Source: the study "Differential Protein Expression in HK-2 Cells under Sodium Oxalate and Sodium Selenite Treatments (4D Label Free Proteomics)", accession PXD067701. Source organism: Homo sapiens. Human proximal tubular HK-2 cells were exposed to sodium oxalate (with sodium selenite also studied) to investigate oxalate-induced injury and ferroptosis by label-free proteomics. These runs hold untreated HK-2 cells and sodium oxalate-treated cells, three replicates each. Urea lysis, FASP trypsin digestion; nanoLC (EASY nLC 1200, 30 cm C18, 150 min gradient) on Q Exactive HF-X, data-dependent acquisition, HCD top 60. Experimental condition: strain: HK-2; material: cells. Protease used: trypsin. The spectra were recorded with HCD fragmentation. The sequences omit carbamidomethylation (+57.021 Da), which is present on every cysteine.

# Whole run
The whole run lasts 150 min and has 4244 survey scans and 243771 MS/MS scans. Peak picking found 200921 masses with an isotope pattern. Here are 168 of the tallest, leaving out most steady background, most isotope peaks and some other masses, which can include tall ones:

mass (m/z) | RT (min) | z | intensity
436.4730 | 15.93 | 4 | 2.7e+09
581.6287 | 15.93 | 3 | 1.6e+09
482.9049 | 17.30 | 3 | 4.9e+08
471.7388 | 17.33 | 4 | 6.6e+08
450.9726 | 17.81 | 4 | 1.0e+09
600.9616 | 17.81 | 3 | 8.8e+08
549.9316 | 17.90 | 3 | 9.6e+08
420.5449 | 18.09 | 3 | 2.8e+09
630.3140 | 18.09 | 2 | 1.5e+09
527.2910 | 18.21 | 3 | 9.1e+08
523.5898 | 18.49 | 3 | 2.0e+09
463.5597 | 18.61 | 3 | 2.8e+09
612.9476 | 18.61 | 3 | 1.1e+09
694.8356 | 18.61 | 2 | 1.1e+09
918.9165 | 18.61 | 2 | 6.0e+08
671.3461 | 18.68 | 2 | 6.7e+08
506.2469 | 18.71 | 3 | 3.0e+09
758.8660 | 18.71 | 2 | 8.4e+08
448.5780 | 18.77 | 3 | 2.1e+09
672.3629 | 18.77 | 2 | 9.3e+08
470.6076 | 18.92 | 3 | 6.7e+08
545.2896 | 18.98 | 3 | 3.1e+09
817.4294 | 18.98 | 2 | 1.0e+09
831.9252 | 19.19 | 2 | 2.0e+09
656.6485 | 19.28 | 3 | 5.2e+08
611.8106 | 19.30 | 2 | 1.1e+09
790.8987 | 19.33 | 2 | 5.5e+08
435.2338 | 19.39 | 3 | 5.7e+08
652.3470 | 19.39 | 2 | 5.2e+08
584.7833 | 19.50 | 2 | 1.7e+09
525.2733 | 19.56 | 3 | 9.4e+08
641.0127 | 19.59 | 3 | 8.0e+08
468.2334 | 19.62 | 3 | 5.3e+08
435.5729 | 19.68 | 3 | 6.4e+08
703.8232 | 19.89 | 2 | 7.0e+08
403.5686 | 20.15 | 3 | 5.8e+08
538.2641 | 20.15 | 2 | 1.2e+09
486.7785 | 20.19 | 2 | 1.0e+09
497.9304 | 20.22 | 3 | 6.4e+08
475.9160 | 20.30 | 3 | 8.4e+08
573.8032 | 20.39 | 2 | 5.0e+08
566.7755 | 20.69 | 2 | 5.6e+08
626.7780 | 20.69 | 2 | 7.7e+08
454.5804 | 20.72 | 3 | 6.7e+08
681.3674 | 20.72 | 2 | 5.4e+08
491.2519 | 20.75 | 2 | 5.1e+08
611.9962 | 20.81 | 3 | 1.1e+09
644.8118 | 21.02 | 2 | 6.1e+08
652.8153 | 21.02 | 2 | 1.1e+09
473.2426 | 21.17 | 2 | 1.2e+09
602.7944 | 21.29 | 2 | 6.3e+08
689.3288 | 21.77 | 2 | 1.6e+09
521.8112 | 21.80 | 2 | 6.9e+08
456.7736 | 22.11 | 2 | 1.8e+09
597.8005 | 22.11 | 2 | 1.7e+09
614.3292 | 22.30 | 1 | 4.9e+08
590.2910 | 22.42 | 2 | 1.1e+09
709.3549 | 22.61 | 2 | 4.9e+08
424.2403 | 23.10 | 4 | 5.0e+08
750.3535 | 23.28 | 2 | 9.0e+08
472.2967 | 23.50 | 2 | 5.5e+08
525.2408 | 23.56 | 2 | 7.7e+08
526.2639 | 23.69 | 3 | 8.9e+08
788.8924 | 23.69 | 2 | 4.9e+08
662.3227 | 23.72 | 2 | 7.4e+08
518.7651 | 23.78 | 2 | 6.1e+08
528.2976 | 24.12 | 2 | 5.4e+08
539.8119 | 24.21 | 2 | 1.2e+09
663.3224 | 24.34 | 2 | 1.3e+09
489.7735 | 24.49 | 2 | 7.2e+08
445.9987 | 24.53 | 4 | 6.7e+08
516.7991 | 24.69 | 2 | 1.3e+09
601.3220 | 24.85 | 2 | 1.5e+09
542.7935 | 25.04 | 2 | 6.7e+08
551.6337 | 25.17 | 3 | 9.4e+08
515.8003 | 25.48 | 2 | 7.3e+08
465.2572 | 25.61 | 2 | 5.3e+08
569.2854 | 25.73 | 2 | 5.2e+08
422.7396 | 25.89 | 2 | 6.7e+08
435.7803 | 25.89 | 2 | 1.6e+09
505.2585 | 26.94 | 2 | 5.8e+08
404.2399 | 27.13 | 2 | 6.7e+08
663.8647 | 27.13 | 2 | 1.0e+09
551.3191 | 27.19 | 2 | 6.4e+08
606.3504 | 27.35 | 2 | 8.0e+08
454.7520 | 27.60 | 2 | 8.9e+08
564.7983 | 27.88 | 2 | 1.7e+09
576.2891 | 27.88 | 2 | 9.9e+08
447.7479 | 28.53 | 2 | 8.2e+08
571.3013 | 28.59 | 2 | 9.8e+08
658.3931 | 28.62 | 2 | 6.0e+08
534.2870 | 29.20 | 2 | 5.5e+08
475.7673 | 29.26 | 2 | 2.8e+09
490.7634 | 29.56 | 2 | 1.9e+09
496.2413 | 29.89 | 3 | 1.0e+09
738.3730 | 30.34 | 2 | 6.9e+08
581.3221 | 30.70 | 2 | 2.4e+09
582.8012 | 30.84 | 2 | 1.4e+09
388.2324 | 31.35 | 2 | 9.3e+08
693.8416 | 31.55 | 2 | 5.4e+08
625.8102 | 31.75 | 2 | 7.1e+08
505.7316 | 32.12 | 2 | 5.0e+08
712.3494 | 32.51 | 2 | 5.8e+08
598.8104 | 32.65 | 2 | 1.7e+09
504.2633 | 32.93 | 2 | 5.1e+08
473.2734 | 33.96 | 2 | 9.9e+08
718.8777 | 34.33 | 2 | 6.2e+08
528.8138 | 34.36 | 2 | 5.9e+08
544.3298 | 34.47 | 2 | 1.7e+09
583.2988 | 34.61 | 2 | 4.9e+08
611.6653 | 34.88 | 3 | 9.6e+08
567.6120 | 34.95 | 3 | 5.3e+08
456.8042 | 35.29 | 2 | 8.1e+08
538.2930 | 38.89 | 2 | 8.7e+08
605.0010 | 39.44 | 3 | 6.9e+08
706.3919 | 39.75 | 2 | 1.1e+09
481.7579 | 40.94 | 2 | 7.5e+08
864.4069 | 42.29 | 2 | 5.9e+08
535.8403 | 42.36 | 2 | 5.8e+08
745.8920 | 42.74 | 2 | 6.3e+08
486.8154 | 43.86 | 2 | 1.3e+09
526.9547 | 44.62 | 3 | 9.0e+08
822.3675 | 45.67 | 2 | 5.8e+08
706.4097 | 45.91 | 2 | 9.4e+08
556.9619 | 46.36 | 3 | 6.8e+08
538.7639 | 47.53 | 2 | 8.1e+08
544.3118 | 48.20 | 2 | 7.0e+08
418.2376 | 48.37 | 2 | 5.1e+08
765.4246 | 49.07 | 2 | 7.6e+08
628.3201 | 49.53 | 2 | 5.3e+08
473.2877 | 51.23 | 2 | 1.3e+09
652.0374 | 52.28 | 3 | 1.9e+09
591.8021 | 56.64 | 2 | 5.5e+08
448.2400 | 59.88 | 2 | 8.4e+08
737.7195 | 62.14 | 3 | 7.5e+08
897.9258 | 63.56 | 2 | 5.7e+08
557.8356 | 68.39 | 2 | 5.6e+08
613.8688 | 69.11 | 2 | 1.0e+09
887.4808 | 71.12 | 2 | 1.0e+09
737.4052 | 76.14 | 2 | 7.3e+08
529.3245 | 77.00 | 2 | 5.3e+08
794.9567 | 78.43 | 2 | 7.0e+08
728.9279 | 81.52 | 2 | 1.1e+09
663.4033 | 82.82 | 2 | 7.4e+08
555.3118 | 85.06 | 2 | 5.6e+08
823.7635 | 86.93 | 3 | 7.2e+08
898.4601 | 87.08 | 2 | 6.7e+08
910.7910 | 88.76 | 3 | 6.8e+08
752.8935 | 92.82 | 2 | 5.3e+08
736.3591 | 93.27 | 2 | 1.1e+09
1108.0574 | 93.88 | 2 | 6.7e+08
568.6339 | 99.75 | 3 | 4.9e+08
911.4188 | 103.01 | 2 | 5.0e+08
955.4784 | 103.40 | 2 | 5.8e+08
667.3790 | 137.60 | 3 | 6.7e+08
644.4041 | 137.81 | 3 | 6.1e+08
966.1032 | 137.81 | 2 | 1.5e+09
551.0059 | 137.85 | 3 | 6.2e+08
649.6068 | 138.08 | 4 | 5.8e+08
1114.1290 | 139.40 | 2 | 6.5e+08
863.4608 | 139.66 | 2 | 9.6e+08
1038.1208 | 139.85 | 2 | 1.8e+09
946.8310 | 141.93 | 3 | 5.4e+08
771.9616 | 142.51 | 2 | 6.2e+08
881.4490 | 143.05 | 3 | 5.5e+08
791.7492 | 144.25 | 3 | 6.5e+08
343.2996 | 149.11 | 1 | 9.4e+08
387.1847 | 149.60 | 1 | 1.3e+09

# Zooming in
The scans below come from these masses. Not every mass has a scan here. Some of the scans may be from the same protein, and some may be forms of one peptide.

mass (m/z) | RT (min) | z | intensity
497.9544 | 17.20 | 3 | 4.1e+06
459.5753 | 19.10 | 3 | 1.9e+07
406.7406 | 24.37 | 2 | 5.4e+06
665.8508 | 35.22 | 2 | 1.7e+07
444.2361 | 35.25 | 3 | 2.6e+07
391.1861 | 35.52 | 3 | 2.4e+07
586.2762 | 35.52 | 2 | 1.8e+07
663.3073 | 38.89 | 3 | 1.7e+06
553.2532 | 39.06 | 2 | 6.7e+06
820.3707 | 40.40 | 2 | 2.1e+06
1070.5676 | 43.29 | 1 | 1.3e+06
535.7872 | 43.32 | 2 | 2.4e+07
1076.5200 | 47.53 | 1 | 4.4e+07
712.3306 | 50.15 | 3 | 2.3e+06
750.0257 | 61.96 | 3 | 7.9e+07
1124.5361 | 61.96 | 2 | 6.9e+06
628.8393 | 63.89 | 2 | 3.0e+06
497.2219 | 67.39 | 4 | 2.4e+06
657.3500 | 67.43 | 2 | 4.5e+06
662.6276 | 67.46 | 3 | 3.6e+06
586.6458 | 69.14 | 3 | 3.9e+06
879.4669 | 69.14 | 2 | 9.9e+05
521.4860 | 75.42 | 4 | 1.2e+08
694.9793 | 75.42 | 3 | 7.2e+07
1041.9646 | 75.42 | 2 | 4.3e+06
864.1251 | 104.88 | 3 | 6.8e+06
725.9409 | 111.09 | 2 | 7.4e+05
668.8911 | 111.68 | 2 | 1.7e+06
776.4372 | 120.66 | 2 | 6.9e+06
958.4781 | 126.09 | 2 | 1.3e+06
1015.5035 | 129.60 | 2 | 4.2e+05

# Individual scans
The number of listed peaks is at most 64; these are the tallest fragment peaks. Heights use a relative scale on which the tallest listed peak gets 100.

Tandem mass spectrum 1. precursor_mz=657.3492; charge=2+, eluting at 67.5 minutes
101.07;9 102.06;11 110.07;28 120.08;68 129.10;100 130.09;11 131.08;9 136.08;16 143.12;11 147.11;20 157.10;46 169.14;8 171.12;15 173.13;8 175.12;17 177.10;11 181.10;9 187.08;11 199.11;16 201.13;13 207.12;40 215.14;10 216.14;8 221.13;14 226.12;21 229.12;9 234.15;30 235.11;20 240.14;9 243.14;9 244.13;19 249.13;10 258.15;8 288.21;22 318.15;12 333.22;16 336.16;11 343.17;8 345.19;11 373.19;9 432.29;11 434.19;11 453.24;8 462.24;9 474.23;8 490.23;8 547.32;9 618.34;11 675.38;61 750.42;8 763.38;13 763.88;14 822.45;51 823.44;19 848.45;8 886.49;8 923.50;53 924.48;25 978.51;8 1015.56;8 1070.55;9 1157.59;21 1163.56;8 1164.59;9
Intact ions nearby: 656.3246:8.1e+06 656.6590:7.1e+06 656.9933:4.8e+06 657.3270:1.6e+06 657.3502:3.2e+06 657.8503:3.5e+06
Best candidate: GVSFTFGADVVSK, very strong
Fragment matches: 129.10 = a2+ | 120.08 = F immonium | 675.38 = y7+ | 923.50 = y9+ | 822.45 = y8+ | 157.10 = b2+ | 207.12 = int SF-CO | 234.15 = y2+ | 226.12 = b3-H2O+ | 1157.59 = y11+ | 147.11 = y1+ | 235.11 = int SF | 244.13 = b3+ | 333.22 = y3+ | 221.13 = int FT-CO | 318.15 = int SFT-H2O | 618.34 = y6+ | 130.09 = y1-NH3+ | 336.16 = int SFT | 432.29 = y4+ | 249.13 = int FT | 1070.55 = y10+ | 373.19 = b4-H2O+ | 547.32 = y5+ | 474.23 = b5-H2O+ | 453.24 = y9-H2O++ | 216.14 = a3+

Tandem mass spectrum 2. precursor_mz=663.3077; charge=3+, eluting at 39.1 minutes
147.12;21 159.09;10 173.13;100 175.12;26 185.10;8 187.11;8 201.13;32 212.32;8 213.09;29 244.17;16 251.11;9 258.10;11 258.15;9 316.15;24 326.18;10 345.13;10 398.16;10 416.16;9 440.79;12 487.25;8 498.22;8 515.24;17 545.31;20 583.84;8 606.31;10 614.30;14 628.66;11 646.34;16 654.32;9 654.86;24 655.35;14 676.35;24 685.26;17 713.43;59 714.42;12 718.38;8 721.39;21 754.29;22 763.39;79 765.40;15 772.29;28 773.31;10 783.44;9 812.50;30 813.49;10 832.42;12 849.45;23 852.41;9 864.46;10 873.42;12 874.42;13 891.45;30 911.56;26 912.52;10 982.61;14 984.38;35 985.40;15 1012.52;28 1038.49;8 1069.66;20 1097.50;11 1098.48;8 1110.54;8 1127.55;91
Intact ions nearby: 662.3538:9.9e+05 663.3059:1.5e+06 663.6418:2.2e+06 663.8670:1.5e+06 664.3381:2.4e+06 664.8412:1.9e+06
Best candidate: CCHGGLSPDLQSMEQIR, very strong
Fragment matches: 763.39 = y6+ | 984.38 = b9+ | 891.45 = y7+ | 772.29 = b7+ | 175.12 = y1+ | 676.35 = y5+ | 754.29 = b7-H2O+ | 545.31 = y4+ | 685.26 = b6+ | 874.42 = y7-NH3+ | 873.42 = y7-H2O+ | 326.18 = int PDL | 258.15 = int GLS

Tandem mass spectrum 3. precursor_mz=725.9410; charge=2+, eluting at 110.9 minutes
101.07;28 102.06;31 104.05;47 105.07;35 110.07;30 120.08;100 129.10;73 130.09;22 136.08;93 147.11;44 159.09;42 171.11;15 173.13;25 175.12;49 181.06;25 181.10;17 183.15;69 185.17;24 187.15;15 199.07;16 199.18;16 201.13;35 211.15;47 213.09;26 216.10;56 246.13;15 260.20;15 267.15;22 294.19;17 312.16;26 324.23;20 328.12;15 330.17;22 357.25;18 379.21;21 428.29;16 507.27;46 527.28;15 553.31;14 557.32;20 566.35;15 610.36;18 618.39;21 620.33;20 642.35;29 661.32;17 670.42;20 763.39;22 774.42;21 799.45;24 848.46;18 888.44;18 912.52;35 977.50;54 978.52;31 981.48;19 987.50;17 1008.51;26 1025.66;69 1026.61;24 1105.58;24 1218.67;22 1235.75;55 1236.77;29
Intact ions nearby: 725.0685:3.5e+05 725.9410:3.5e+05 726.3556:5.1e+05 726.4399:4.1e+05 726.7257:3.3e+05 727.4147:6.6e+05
Best candidate: SQPILLELEAPLK, very strong
Fragment matches: 129.10 = y1-H2O+ | 216.10 = b2+ | 1235.75 = y11+ | 147.11 = y1+ | 102.06 = E immonium | 101.07 = Q immonium | 799.45 = y7+ | 130.09 = y1-NH3+ | 618.39 = y11++ | 557.32 = y5+ | 670.42 = y6+ | 357.25 = y3+ | 199.07 = b2-NH3+ | 428.29 = y4+ | 260.20 = y2+

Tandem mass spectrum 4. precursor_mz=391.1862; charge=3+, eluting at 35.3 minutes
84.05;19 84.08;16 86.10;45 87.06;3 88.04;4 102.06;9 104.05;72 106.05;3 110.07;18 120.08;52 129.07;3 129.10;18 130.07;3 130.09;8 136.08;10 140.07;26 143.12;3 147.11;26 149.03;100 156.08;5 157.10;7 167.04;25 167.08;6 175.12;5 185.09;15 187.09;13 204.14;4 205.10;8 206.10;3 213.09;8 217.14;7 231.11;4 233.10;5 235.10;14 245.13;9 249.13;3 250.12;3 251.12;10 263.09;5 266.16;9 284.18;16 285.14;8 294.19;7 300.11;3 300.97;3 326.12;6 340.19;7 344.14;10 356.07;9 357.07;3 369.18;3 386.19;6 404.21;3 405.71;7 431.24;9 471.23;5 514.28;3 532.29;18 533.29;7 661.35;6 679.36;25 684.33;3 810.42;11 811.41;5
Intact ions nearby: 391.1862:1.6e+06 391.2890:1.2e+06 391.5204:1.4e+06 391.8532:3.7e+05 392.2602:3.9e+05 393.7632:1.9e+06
Best candidate: ETMMFTFHK, very strong
Fragment matches: 104.05 = M immonium | 120.08 = F immonium | 147.11 = y1+ | 679.36 = y5+ | 84.05 = E-H2O immonium | 110.07 = H immonium | 129.10 = y1-H2O+ | 532.29 = y4+ | 284.18 = y2+ | 84.08 = K-NH3 immonium | 344.14 = b3-H2O+ | 266.16 = y2-H2O+ | 102.06 = a1+ | 431.24 = y3+ | 213.09 = b2-H2O+ | 130.09 = y1-NH3+ | 405.71 = y6++ | 340.19 = y5++ | 386.19 = int TFH | 471.23 = y7++ | 514.28 = y4-H2O+

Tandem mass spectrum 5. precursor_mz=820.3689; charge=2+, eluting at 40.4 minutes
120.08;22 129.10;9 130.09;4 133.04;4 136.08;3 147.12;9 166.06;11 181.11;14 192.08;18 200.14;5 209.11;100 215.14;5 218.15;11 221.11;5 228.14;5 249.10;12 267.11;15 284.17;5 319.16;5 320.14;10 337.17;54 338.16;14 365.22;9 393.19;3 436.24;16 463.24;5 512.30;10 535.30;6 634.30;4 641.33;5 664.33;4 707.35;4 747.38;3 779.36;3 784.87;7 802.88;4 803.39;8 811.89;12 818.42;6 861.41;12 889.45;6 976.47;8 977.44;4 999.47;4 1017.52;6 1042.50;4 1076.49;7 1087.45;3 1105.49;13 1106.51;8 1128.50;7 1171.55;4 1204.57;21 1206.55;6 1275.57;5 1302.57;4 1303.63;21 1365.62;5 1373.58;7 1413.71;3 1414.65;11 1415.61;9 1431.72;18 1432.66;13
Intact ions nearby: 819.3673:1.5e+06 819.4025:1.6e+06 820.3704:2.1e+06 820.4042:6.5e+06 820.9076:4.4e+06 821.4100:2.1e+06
Best candidate: EHAMETMMFTFHK, moderate
Fragment matches: 120.08 = F immonium | 267.11 = b2+ | 249.10 = b2-H2O+ | 320.14 = b3-H2O+ | 147.12 = y1+ | 129.10 = y1-H2O+ | 1373.58 = y11+ | 284.17 = y2+ | 1042.50 = y8+ | 1302.57 = y10+ | 130.09 = y1-NH3+ | 1171.55 = y9+

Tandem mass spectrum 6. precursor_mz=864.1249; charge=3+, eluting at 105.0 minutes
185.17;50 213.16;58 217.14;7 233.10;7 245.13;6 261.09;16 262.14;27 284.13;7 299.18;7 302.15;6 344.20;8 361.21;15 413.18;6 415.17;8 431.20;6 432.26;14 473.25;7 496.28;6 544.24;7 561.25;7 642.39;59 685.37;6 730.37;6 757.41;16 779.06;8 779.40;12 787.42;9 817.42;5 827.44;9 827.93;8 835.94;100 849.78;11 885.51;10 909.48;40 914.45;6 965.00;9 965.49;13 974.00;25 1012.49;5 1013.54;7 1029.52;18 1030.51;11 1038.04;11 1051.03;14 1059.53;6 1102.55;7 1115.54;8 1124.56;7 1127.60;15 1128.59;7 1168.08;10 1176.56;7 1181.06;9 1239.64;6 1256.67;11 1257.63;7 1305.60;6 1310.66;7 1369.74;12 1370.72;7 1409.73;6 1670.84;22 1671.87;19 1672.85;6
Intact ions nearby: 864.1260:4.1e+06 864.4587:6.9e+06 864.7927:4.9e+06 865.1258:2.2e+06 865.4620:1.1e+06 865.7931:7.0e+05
Best candidate: VLMEK[Carbamyl]EFPGFLENQKDPLAVDK, strong
Fragment matches: 835.94 = y15++ | 642.39 = y6+ | 213.16 = b2+ | 185.17 = a2+ | 909.48 = y16++ | 262.14 = y2+ | 974.00 = y17++ | 261.09 = int ME | 757.41 = y7+ | 361.21 = y3+ | 1127.60 = y10+ | 1051.03 = y18-NH3++ | 965.49 = y17-NH3++ | 1369.74 = y12+ | 1256.67 = y11+ | 885.51 = y8+ | 827.44 = y15-NH3++ | 1181.06 = y20-NH3++ | 965.00 = y17-H2O++ | 787.42 = y14++ | 344.20 = b3+ | 1115.54 = b19++ | 233.10 = int ME-CO | 217.14 = int LM-CO | 1013.54 = y9+ | 473.25 = b4+ | 245.13 = int LM | 1059.53 = y18++ | 302.15 = int FPG | 1239.64 = y11-NH3+ | 496.28 = int PLAVD | 685.37 = y12++

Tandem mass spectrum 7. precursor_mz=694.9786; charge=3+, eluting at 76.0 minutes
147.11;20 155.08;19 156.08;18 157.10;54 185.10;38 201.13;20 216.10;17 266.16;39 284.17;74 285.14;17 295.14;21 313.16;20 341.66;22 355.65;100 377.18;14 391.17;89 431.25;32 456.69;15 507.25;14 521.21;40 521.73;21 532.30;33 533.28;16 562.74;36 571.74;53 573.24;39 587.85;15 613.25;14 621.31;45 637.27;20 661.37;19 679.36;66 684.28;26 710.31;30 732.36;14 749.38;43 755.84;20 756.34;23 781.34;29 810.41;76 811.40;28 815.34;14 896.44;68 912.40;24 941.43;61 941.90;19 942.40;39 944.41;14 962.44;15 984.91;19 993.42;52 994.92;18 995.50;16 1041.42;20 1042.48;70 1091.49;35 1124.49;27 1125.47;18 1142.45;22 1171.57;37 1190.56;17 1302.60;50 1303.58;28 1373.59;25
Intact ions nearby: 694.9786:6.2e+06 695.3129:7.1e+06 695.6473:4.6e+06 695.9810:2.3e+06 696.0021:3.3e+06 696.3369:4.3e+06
Relative to scan 4, this peptide measures about 911.38 Da heavier. Recurring here: that scan's y1+, y2+, y3+ and y5+.
Best candidate: PSQMEHAMETMMFTFHK, very strong
Fragment matches: 355.65 = b6++ | 391.17 = b7++ | 810.41 = y6+ | 284.17 = y2+ | 1042.48 = y8+ | 679.36 = y5+ | 941.43 = y7+ | 157.10 = a2+ | 571.74 = b10++ | 993.42 = y16++ | 1302.60 = y10+ | 521.21 = b9++ | 266.16 = y2-H2O+ | 573.24 = b5+ | 185.10 = b2+ | 562.74 = b10-H2O++ | 431.25 = y3+ | 710.31 = b6+ | 781.34 = b7+ | 1373.59 = y11+ | 756.34 = y12++ iso1 | 1142.45 = b10+ | 295.14 = b3-H2O+ | 313.16 = b3+ | 1041.42 = b9+ | 755.84 = y12++ | 147.11 = y1+ | 984.91 = y16-NH3++ | 216.10 = int SQ | 285.14 = int FH | 456.69 = b8++

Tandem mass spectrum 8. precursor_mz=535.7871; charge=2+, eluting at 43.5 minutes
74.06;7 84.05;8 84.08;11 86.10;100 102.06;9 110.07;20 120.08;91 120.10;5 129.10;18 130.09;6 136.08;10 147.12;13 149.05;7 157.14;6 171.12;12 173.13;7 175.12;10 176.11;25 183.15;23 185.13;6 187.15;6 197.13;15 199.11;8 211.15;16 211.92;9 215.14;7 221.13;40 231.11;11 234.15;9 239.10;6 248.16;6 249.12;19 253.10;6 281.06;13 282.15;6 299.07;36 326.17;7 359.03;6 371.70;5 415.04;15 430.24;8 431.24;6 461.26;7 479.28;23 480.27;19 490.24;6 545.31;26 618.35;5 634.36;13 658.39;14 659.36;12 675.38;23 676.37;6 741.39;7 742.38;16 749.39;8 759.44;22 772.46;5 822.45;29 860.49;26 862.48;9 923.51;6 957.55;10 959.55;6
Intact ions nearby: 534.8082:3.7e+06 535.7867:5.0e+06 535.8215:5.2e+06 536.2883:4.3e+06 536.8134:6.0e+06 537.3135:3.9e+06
Compared with scan 1, the neutral mass is about 243.12 Da lighter. Recurring here: scan 1's y1+, y2+, y6+, y7+, y8+ and y9+.
Best candidate: FTFGADVVSK, very strong
Fragment matches: 120.08 = F immonium | 221.13 = a2+ | 822.45 = y8+ | 675.38 = y7+ | 249.12 = b2+ | 129.10 = y1-H2O+ | 147.12 = y1+ | 84.08 = K-NH3 immonium | 231.11 = b2-H2O+ | 234.15 = y2+ | 74.06 = T immonium | 923.51 = y9+ | 130.09 = y1-NH3+ | 618.35 = y6+

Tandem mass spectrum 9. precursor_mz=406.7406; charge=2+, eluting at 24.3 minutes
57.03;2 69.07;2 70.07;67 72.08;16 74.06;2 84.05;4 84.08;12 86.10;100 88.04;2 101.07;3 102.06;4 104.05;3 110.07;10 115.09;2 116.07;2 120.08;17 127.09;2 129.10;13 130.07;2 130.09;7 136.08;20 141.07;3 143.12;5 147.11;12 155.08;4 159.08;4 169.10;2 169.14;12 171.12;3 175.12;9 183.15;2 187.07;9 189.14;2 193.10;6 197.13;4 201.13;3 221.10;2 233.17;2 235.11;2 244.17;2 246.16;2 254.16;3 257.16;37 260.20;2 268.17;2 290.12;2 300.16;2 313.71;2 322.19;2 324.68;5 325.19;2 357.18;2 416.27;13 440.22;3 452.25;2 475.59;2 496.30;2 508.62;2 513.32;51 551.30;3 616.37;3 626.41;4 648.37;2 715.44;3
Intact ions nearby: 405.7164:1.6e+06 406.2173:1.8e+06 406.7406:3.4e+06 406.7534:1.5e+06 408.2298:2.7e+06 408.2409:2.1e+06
Best candidate: ADLPGIAR, strong
Fragment matches: 86.10 = L/I immonium | 70.07 = P immonium | 513.32 = y5+ | 257.16 = y5++ | 416.27 = y4+ | 175.12 = y1+ | 187.07 = b2+ | 143.12 = int GI-CO | 626.41 = y6+ | 159.08 = a2+ | 155.08 = int PG | 171.12 = int GI | 127.09 = int PG-CO | 496.30 = y5-NH3+ | 88.04 = D immonium | 246.16 = y2+ | 268.17 = int LPG | 300.16 = b3+

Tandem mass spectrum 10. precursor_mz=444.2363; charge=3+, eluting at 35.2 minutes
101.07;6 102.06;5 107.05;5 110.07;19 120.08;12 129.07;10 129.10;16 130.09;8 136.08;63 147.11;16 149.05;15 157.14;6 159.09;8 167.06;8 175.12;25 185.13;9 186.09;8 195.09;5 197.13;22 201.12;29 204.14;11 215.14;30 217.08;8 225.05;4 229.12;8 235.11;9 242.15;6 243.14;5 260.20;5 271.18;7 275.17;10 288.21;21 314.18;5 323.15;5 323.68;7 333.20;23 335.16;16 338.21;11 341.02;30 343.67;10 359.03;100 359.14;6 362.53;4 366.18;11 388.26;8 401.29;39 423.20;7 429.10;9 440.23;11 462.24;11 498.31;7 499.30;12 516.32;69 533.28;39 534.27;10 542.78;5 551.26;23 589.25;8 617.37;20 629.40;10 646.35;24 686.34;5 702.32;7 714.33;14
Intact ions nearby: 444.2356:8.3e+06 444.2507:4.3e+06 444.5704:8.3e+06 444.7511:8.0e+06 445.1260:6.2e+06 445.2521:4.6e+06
Best candidate: DIHGQYTDLLR, very strong
Fragment matches: 516.32 = y4+ | 136.08 = Y immonium | 401.29 = y3+ | 201.12 = a2+ | 175.12 = y1+ | 551.26 = b5+ | 288.21 = y2+ | 617.37 = y5+ | 110.07 = H immonium | 714.33 = b6+ | 499.30 = y4-NH3+ | 366.18 = b3+ | 229.12 = b2+ | 498.31 = y4-H2O+ | 271.18 = y2-NH3+ | 423.20 = b4+ | 101.07 = Q immonium | 323.15 = int HGQ | 542.78 = y9-H2O++

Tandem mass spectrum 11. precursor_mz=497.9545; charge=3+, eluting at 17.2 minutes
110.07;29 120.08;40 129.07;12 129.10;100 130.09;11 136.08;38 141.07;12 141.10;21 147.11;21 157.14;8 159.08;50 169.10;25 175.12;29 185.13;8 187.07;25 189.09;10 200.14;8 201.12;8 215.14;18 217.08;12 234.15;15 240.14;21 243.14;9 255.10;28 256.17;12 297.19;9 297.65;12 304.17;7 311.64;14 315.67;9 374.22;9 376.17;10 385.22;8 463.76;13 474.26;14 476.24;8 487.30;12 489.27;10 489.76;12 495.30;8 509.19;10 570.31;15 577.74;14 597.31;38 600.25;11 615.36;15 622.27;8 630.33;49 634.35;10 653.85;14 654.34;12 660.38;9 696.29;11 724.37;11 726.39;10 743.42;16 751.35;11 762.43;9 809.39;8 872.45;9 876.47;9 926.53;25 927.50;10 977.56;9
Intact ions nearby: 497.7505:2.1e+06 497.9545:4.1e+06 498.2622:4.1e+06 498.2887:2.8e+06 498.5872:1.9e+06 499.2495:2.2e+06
Best candidate: PAALAAAPAKPGGAGGSK, strong
Fragment matches: 129.10 = y1-H2O+ | 630.33 = y8+ | 169.10 = b2+ | 147.11 = y1+ | 240.14 = b3+ | 141.10 = a2+ | 570.31 = y14++ | 234.15 = y2+ | 653.85 = y16-NH3++ | 463.76 = y11++ | 130.09 = y1-NH3+ | 495.30 = b6+ | 476.24 = y6+

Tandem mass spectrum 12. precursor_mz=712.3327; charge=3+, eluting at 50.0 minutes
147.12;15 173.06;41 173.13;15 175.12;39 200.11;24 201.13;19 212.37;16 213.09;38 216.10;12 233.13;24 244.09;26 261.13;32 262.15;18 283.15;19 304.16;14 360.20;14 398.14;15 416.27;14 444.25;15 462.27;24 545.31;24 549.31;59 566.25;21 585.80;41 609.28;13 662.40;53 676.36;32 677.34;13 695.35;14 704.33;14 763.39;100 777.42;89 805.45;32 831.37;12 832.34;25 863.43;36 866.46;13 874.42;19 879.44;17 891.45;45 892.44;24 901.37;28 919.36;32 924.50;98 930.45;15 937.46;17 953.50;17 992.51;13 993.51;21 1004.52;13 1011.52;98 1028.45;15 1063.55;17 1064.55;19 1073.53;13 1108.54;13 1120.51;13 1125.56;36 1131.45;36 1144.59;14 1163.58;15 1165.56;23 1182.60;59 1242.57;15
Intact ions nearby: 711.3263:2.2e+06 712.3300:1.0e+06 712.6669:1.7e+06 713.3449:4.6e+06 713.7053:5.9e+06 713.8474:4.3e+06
Relative to scan 2, the neutral mass is about 147.08 Da heavier. Recurring here: that scan's y1+, y4+, y5+, y6+ and y7+. Shifted by that mass: scan 2's b6+ to 832.34 (b7+ here), b7+ to 919.36 (b8+ here), b9+ to 1131.45 (b10+ here).
Best candidate: FCCHGGLSPDLQSMEQIR, very strong
Fragment matches: 763.39 = y6+ | 891.45 = y7+ | 175.12 = y1+ | 1131.45 = b10+ | 919.36 = b8+ | 676.36 = y5+ | 901.37 = b8-H2O+ | 832.34 = b7+ | 545.31 = y4+ | 874.42 = y7-NH3+ | 416.27 = y3+ | 1004.52 = y8+

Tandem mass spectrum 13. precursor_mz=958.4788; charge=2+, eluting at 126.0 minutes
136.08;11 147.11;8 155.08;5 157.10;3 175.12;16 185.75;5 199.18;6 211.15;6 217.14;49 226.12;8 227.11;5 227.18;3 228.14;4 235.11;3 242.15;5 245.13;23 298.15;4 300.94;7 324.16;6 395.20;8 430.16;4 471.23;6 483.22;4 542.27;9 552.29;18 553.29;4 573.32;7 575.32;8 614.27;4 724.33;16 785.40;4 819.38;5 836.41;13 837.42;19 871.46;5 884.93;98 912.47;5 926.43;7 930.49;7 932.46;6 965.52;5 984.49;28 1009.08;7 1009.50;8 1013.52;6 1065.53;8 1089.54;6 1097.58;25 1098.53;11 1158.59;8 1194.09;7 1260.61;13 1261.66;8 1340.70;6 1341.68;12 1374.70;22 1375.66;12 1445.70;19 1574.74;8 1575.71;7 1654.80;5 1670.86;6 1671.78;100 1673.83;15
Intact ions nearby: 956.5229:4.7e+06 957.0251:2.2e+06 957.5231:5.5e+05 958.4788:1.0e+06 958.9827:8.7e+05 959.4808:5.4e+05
Best candidate: FPPEANYLFLGDYVDR, very strong
Fragment matches: 1671.78 = y14+ | 884.93 = y15++ | 217.14 = a2+ | 984.49 = y8+ | 1097.58 = y9+ | 245.13 = b2+ | 1374.70 = y11+ | 1445.70 = y12+ | 837.42 = y7+ | 552.29 = y4+ | 175.12 = y1+ | 724.33 = y6+ | 1260.61 = y10+ | 836.41 = y14++ | 136.08 = Y immonium | 542.27 = b5+ | 1574.74 = y13+ | 395.20 = int PPEA | 324.16 = int PPE | 932.46 = b8+ | 471.23 = b4+ | 227.11 = int PE | 819.38 = b7+ | 1654.80 = y14-NH3+

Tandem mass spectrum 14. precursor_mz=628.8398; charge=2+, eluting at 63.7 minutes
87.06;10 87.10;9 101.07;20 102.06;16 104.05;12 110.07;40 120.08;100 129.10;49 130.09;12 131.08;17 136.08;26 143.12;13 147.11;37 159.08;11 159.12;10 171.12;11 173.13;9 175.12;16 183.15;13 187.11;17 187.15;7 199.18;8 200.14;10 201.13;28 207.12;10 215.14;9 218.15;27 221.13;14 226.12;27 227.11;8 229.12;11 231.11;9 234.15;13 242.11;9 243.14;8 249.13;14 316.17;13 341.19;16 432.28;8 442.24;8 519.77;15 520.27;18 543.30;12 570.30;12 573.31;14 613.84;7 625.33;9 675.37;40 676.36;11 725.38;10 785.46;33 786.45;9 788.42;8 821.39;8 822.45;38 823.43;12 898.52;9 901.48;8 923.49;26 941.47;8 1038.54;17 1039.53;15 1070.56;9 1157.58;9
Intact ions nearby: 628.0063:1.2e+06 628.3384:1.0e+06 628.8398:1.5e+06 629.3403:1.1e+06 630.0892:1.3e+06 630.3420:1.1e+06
Relative to scan 1, the neutral mass is about 57.02 Da lighter. Shared peaks include that scan's y1+, y2+, y7+, y8+, y9+, y10+ and y11+. Shifted by that mass: scan 1's b3+ to 187.11 (b2+ here).
Best candidate: VSFTFGADVVSK, very strong
Fragment matches: 120.08 = F immonium | 129.10 = y1-H2O+ | 675.37 = y7+ | 822.45 = y8+ | 147.11 = y1+ | 923.49 = y9+ | 187.11 = b2+ | 234.15 = y2+ | 316.17 = b3-H2O+ | 570.30 = y11-H2O++ | 130.09 = y1-NH3+ | 159.12 = a2+ | 1157.58 = y11+ | 1070.56 = y10+ | 432.28 = y4+

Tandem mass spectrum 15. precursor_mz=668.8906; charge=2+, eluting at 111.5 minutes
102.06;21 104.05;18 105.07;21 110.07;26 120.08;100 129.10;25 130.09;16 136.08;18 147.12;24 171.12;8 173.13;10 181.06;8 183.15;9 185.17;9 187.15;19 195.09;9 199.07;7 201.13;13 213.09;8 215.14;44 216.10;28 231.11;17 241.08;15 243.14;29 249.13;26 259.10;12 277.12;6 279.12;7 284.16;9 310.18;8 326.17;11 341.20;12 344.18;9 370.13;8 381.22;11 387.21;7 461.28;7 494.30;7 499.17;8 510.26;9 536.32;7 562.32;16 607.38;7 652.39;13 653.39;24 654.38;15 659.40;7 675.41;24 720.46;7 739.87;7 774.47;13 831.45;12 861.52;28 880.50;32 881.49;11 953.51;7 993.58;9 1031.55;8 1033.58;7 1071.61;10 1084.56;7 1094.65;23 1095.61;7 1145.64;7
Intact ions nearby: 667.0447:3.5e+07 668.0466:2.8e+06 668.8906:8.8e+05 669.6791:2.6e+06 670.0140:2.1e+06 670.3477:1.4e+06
Best candidate: LETICLLLAYK, very strong
Fragment matches: 215.14 = a2+ | 880.50 = y7+ | 243.14 = b2+ | 129.10 = y1-H2O+ | 147.12 = y1+ | 1094.65 = y9+ | 102.06 = E immonium | 136.08 = Y immonium | 130.09 = y1-NH3+ | 326.17 = b3-H2O+ | 381.22 = y3+ | 993.58 = y8+ | 344.18 = b3+ | 310.18 = y2+ | 387.21 = int ICL | 607.38 = y5+ | 461.28 = int LLAY | 494.30 = y4+ | 720.46 = y6+

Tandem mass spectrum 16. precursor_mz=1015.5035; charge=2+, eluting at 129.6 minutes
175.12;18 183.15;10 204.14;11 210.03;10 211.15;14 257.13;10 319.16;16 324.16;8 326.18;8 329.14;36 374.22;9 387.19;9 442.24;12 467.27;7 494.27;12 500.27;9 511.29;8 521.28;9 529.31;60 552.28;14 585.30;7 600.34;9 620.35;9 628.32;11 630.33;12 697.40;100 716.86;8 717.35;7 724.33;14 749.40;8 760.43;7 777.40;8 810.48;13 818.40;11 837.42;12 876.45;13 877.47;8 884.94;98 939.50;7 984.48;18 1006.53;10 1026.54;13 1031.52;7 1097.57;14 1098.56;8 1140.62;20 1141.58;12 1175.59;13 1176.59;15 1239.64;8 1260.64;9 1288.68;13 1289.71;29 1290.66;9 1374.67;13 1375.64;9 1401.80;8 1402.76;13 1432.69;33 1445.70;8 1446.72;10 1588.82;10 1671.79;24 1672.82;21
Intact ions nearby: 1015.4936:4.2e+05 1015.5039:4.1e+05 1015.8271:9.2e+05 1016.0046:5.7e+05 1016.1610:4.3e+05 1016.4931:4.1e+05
Relative to scan 13, the neutral mass is about 114.05 Da heavier. Shared peaks include that scan's y6+, y7+, y8+, y9+, y11+, y12+, y14+ and y15++.
Best candidate: GGFPPEANYLFLGDYVDR, very strong
Fragment matches: 884.94 = y15++ | 1671.79 = y14+ | 175.12 = y1+ | 984.48 = y8+ | 552.28 = y4+ | 1097.57 = y9+ | 724.33 = y6+ | 1374.67 = y11+ | 837.42 = y7+ | 1260.64 = y10+ | 1445.70 = y12+

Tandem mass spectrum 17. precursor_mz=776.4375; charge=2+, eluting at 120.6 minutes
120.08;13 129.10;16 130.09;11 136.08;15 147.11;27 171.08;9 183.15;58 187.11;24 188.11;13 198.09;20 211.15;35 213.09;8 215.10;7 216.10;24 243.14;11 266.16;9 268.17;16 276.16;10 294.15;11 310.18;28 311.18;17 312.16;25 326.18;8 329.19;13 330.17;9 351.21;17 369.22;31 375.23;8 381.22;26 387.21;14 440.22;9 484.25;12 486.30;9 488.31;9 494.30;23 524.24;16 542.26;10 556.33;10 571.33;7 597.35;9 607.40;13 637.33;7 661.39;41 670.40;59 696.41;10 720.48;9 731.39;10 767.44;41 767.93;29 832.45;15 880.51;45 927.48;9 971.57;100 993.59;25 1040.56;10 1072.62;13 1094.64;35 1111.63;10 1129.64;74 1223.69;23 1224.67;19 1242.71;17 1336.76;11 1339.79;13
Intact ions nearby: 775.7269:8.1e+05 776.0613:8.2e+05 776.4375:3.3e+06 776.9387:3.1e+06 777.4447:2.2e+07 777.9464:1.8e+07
Relative to scan 15, this peptide measures about 215.09 Da heavier. Recurring here: scan 15's y1+, y2+, y3+, y4+, y6+, y7+, y8+ and y9+.
Best candidate: QSLETICLLLAYK, very strong
Fragment matches: 880.51 = y7+ | 767.44 = precursor-H2O++ | 1094.64 = y9+ | 767.93 = precursor-NH3++ | 310.18 = y2+ | 147.11 = y1+ | 381.22 = y3+ | 312.16 = b3-NH3+ | 993.59 = y8+ | 216.10 = b2+ | 494.30 = y4+ | 1223.69 = y10+ | 198.09 = b2-H2O+ | 1224.67 = b11-H2O+ | 311.18 = b3-H2O+ | 129.10 = y1-H2O+ | 136.08 = Y immonium | 387.21 = int ICL | 329.19 = b3+ | 607.40 = y5+ | 188.11 = a2+ | 1336.76 = y11+ | 130.09 = y1-NH3+ | 1040.56 = b9-H2O+ | 542.26 = b5-NH3+ | 440.22 = b4-H2O+ | 720.48 = y6+ | 927.48 = b8-H2O+

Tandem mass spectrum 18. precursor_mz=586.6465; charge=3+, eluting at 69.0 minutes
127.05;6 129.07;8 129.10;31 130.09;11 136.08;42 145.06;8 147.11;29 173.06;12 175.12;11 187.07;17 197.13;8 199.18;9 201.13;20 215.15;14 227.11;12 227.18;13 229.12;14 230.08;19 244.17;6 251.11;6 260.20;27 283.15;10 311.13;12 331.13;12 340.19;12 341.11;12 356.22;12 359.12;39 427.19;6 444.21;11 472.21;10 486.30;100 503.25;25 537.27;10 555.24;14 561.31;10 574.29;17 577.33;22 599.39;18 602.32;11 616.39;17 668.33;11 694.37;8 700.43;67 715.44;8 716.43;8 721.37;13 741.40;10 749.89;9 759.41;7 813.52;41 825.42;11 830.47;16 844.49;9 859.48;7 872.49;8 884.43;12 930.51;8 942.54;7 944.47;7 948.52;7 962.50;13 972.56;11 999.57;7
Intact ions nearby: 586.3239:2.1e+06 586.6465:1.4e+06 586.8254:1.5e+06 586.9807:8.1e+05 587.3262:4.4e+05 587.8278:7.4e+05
Best candidate: GGQQALLQHWSEYIK, strong
Fragment matches: 136.08 = Y immonium | 129.10 = y1-H2O+ | 147.11 = y1+ | 260.20 = y2+ | 962.50 = y7+ | 825.42 = y6+ | 668.33 = b12++ | 130.09 = y1-NH3+ | 602.32 = y9++ | 537.27 = b6-H2O+ | 749.89 = y12-NH3++ | 694.37 = y11++ | 944.47 = y7-H2O+

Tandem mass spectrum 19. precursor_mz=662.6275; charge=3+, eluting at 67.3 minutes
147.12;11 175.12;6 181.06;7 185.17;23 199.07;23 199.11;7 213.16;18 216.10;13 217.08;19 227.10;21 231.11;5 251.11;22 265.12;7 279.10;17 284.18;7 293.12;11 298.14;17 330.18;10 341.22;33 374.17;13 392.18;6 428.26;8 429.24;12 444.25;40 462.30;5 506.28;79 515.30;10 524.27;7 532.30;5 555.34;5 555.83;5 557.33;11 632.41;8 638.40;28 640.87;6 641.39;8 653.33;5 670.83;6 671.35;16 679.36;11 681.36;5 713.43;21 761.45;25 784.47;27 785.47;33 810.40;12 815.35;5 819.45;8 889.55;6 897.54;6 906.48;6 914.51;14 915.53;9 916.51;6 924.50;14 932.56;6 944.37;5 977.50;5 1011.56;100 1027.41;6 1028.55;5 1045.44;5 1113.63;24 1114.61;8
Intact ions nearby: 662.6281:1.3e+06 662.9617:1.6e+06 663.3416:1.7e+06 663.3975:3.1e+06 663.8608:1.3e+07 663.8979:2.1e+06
Against scan 7, this peptide measures about 97.05 Da lighter. Shared peaks include that scan's y1+, y2+, y5+ and y6+. Shifted by that mass: that scan's b3+ to 216.10 (b2+ here), b9+ to 944.37 (b8+ here).
Best candidate: SQMEHAMETMMFTFHK, strong
Fragment matches: 199.07 = b2-NH3+ | 216.10 = b2+ | 810.40 = y6+ | 679.36 = y5+ | 147.12 = y1+ | 284.18 = y2+ | 1027.41 = b9-H2O+ | 1045.44 = b9+ | 944.37 = b8+ | 532.30 = y4+

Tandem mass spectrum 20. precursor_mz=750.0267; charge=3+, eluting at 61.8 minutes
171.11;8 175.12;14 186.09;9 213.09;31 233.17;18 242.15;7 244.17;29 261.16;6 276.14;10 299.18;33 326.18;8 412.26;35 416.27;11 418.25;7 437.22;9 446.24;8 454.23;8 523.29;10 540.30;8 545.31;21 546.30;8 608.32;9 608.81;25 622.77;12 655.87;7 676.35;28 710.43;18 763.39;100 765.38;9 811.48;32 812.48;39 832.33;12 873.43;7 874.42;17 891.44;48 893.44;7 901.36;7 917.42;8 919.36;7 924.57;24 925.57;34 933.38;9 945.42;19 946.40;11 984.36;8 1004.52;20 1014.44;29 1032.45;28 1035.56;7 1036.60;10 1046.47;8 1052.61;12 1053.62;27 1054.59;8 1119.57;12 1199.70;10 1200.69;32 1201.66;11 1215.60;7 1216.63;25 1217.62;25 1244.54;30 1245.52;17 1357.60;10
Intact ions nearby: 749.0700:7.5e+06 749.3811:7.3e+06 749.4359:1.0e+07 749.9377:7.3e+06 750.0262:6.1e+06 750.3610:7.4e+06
Relative to scan 12, the neutral mass is about 113.08 Da heavier. The peaks in common include scan 12's y1+, y3+, y4+, y5+, y6+, y7+ and y8+. Moved by the same mass: that scan's b7+ to 945.42 (b8+ here), b8+ to 1032.45 (b9+ here), b10+ to 1244.54 (b11+ here).
Best candidate: IFCCHGGLSPDLQSMEQIR, very strong
Fragment matches: 763.39 = y6+ | 891.44 = y7+ | 213.09 = int PD | 1244.54 = b11+ | 1014.44 = b9-H2O+ | 676.35 = y5+ | 1032.45 = b9+ | 1216.63 = y10+ | 608.81 = y10++ | 545.31 = y4+ | 1004.52 = y8+ | 945.42 = b8+ | 233.17 = a2+ | 874.42 = y7-NH3+ | 175.12 = y1+ | 1119.57 = y9+ | 832.33 = b7+ | 622.77 = b11++ | 416.27 = y3+ | 1357.60 = b12+ | 437.22 = y7-H2O++ | 326.18 = int PDL | 917.42 = a8+ | 454.23 = int PDLQ | 171.11 = int GL | 873.43 = y7-H2O+ | 242.15 = int LQ | 261.16 = b2+

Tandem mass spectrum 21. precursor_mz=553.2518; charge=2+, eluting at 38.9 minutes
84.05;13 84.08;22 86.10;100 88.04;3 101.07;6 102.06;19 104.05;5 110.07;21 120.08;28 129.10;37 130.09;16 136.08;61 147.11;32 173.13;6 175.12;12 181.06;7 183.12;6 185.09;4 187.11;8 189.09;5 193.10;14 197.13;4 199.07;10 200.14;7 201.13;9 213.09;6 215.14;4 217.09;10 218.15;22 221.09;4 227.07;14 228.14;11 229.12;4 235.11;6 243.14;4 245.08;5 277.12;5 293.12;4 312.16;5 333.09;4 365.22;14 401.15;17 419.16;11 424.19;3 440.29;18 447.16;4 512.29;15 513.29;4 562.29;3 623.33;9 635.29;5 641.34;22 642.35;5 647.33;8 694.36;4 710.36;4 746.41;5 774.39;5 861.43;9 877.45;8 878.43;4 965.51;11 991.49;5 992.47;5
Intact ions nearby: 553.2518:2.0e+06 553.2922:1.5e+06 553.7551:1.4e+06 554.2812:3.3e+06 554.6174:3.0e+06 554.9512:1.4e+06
Best candidate: EDGYEFFAK, very strong
Fragment matches: 136.08 = Y immonium | 129.10 = y1-H2O+ | 147.11 = y1+ | 120.08 = F immonium | 641.34 = y5+ | 218.15 = y2+ | 84.08 = K-NH3 immonium | 102.06 = a1+ | 130.09 = y1-NH3+ | 512.29 = y4+ | 365.22 = y3+ | 227.07 = b2-H2O+ | 84.05 = E-H2O immonium | 217.09 = a2+ | 861.43 = y7+ | 201.13 = y2-NH3+ | 623.33 = y5-H2O+ | 200.14 = y2-H2O+ | 312.16 = y5-H2O++ | 245.08 = b2+ | 447.16 = b4-H2O+ | 88.04 = D immonium | 424.19 = int EFF

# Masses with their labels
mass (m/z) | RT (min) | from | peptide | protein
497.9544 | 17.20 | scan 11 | PAALAAAPAKPGGAGGSK | CUL4A
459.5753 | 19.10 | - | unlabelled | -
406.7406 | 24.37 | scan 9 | ADLPGIAR | DCTN2
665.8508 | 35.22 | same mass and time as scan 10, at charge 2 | DIHGQYTDLLR | PPP1CB
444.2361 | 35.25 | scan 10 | DIHGQYTDLLR | PPP1CB
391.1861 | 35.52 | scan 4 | ETMMFTFHK | S100A10
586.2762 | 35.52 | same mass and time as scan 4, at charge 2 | ETMMFTFHK | S100A10
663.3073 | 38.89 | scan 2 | CCHGGLSPDLQSMEQIR | PPP1CB (or a close relative)
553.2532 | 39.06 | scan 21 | EDGYEFFAK | PPP1CB (or a close relative)
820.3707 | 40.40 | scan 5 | EHAMETMMFTFHK (uncertain) | S100A10, if the peptide is right
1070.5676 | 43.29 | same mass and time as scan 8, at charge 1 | FTFGADVVSK | PPP1CB
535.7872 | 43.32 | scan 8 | FTFGADVVSK | PPP1CB
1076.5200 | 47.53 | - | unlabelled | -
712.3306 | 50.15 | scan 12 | FCCHGGLSPDLQSMEQIR | PPP1CB (or a close relative)
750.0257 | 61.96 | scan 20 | IFCCHGGLSPDLQSMEQIR | PPP1CB (or a close relative)
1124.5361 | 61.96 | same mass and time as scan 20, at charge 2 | IFCCHGGLSPDLQSMEQIR | PPP1CB (or a close relative)
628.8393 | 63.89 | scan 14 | VSFTFGADVVSK | PPP1CB
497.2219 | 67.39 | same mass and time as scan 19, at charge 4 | SQMEHAMETMMFTFHK | S100A10
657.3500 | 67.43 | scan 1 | GVSFTFGADVVSK | PPP1CB
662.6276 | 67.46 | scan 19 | SQMEHAMETMMFTFHK | S100A10
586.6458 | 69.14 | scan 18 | GGQQALLQHWSEYIK | CUL4A
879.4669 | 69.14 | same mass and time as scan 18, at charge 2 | GGQQALLQHWSEYIK | CUL4A
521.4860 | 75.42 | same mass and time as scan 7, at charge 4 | PSQMEHAMETMMFTFHK | S100A10
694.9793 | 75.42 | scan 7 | PSQMEHAMETMMFTFHK | S100A10
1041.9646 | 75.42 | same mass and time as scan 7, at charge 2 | PSQMEHAMETMMFTFHK | S100A10
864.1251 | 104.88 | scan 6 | VLMEK[Carbamyl]EFPGFLENQKDPLAVDK | S100A10
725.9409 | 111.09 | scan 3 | SQPILLELEAPLK | PPP1CB (or a close relative)
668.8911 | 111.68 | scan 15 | LETICLLLAYK | PPP1CB (or a close relative)
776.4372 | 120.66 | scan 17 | QSLETICLLLAYK | PPP1CB (or a close relative)
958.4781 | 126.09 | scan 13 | FPPEANYLFLGDYVDR | PPP1CB
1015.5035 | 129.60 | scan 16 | GGFPPEANYLFLGDYVDR | PPP1CB

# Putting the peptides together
- Scans 1, 2, 3, 8, 10, 12, 13, 14, 15, 16, 17, 20 and 21: 13 peptides of Serine/threonine-protein phosphatase PP1-beta catalytic subunit (PPP1CB, P62140). These scans cover residues 47-59, 63-73, 78-95, 98-110, 168-186, 221-233 and 251-259 of its 327 residues. 7 of the peptides could also come from a close relative.
- Scans 4, 6, 7 and 19: 4 peptides of Protein S100-A10 (S100A10, P60903). These scans cover residues 2-18 and 33-54 of its 97 residues. Scan 5 may belong here too.
- Scans 11 and 18: 2 peptides of Cullin-4A (CUL4A, Q13619). These scans cover residues 24-41 and 331-345 of its 759 residues.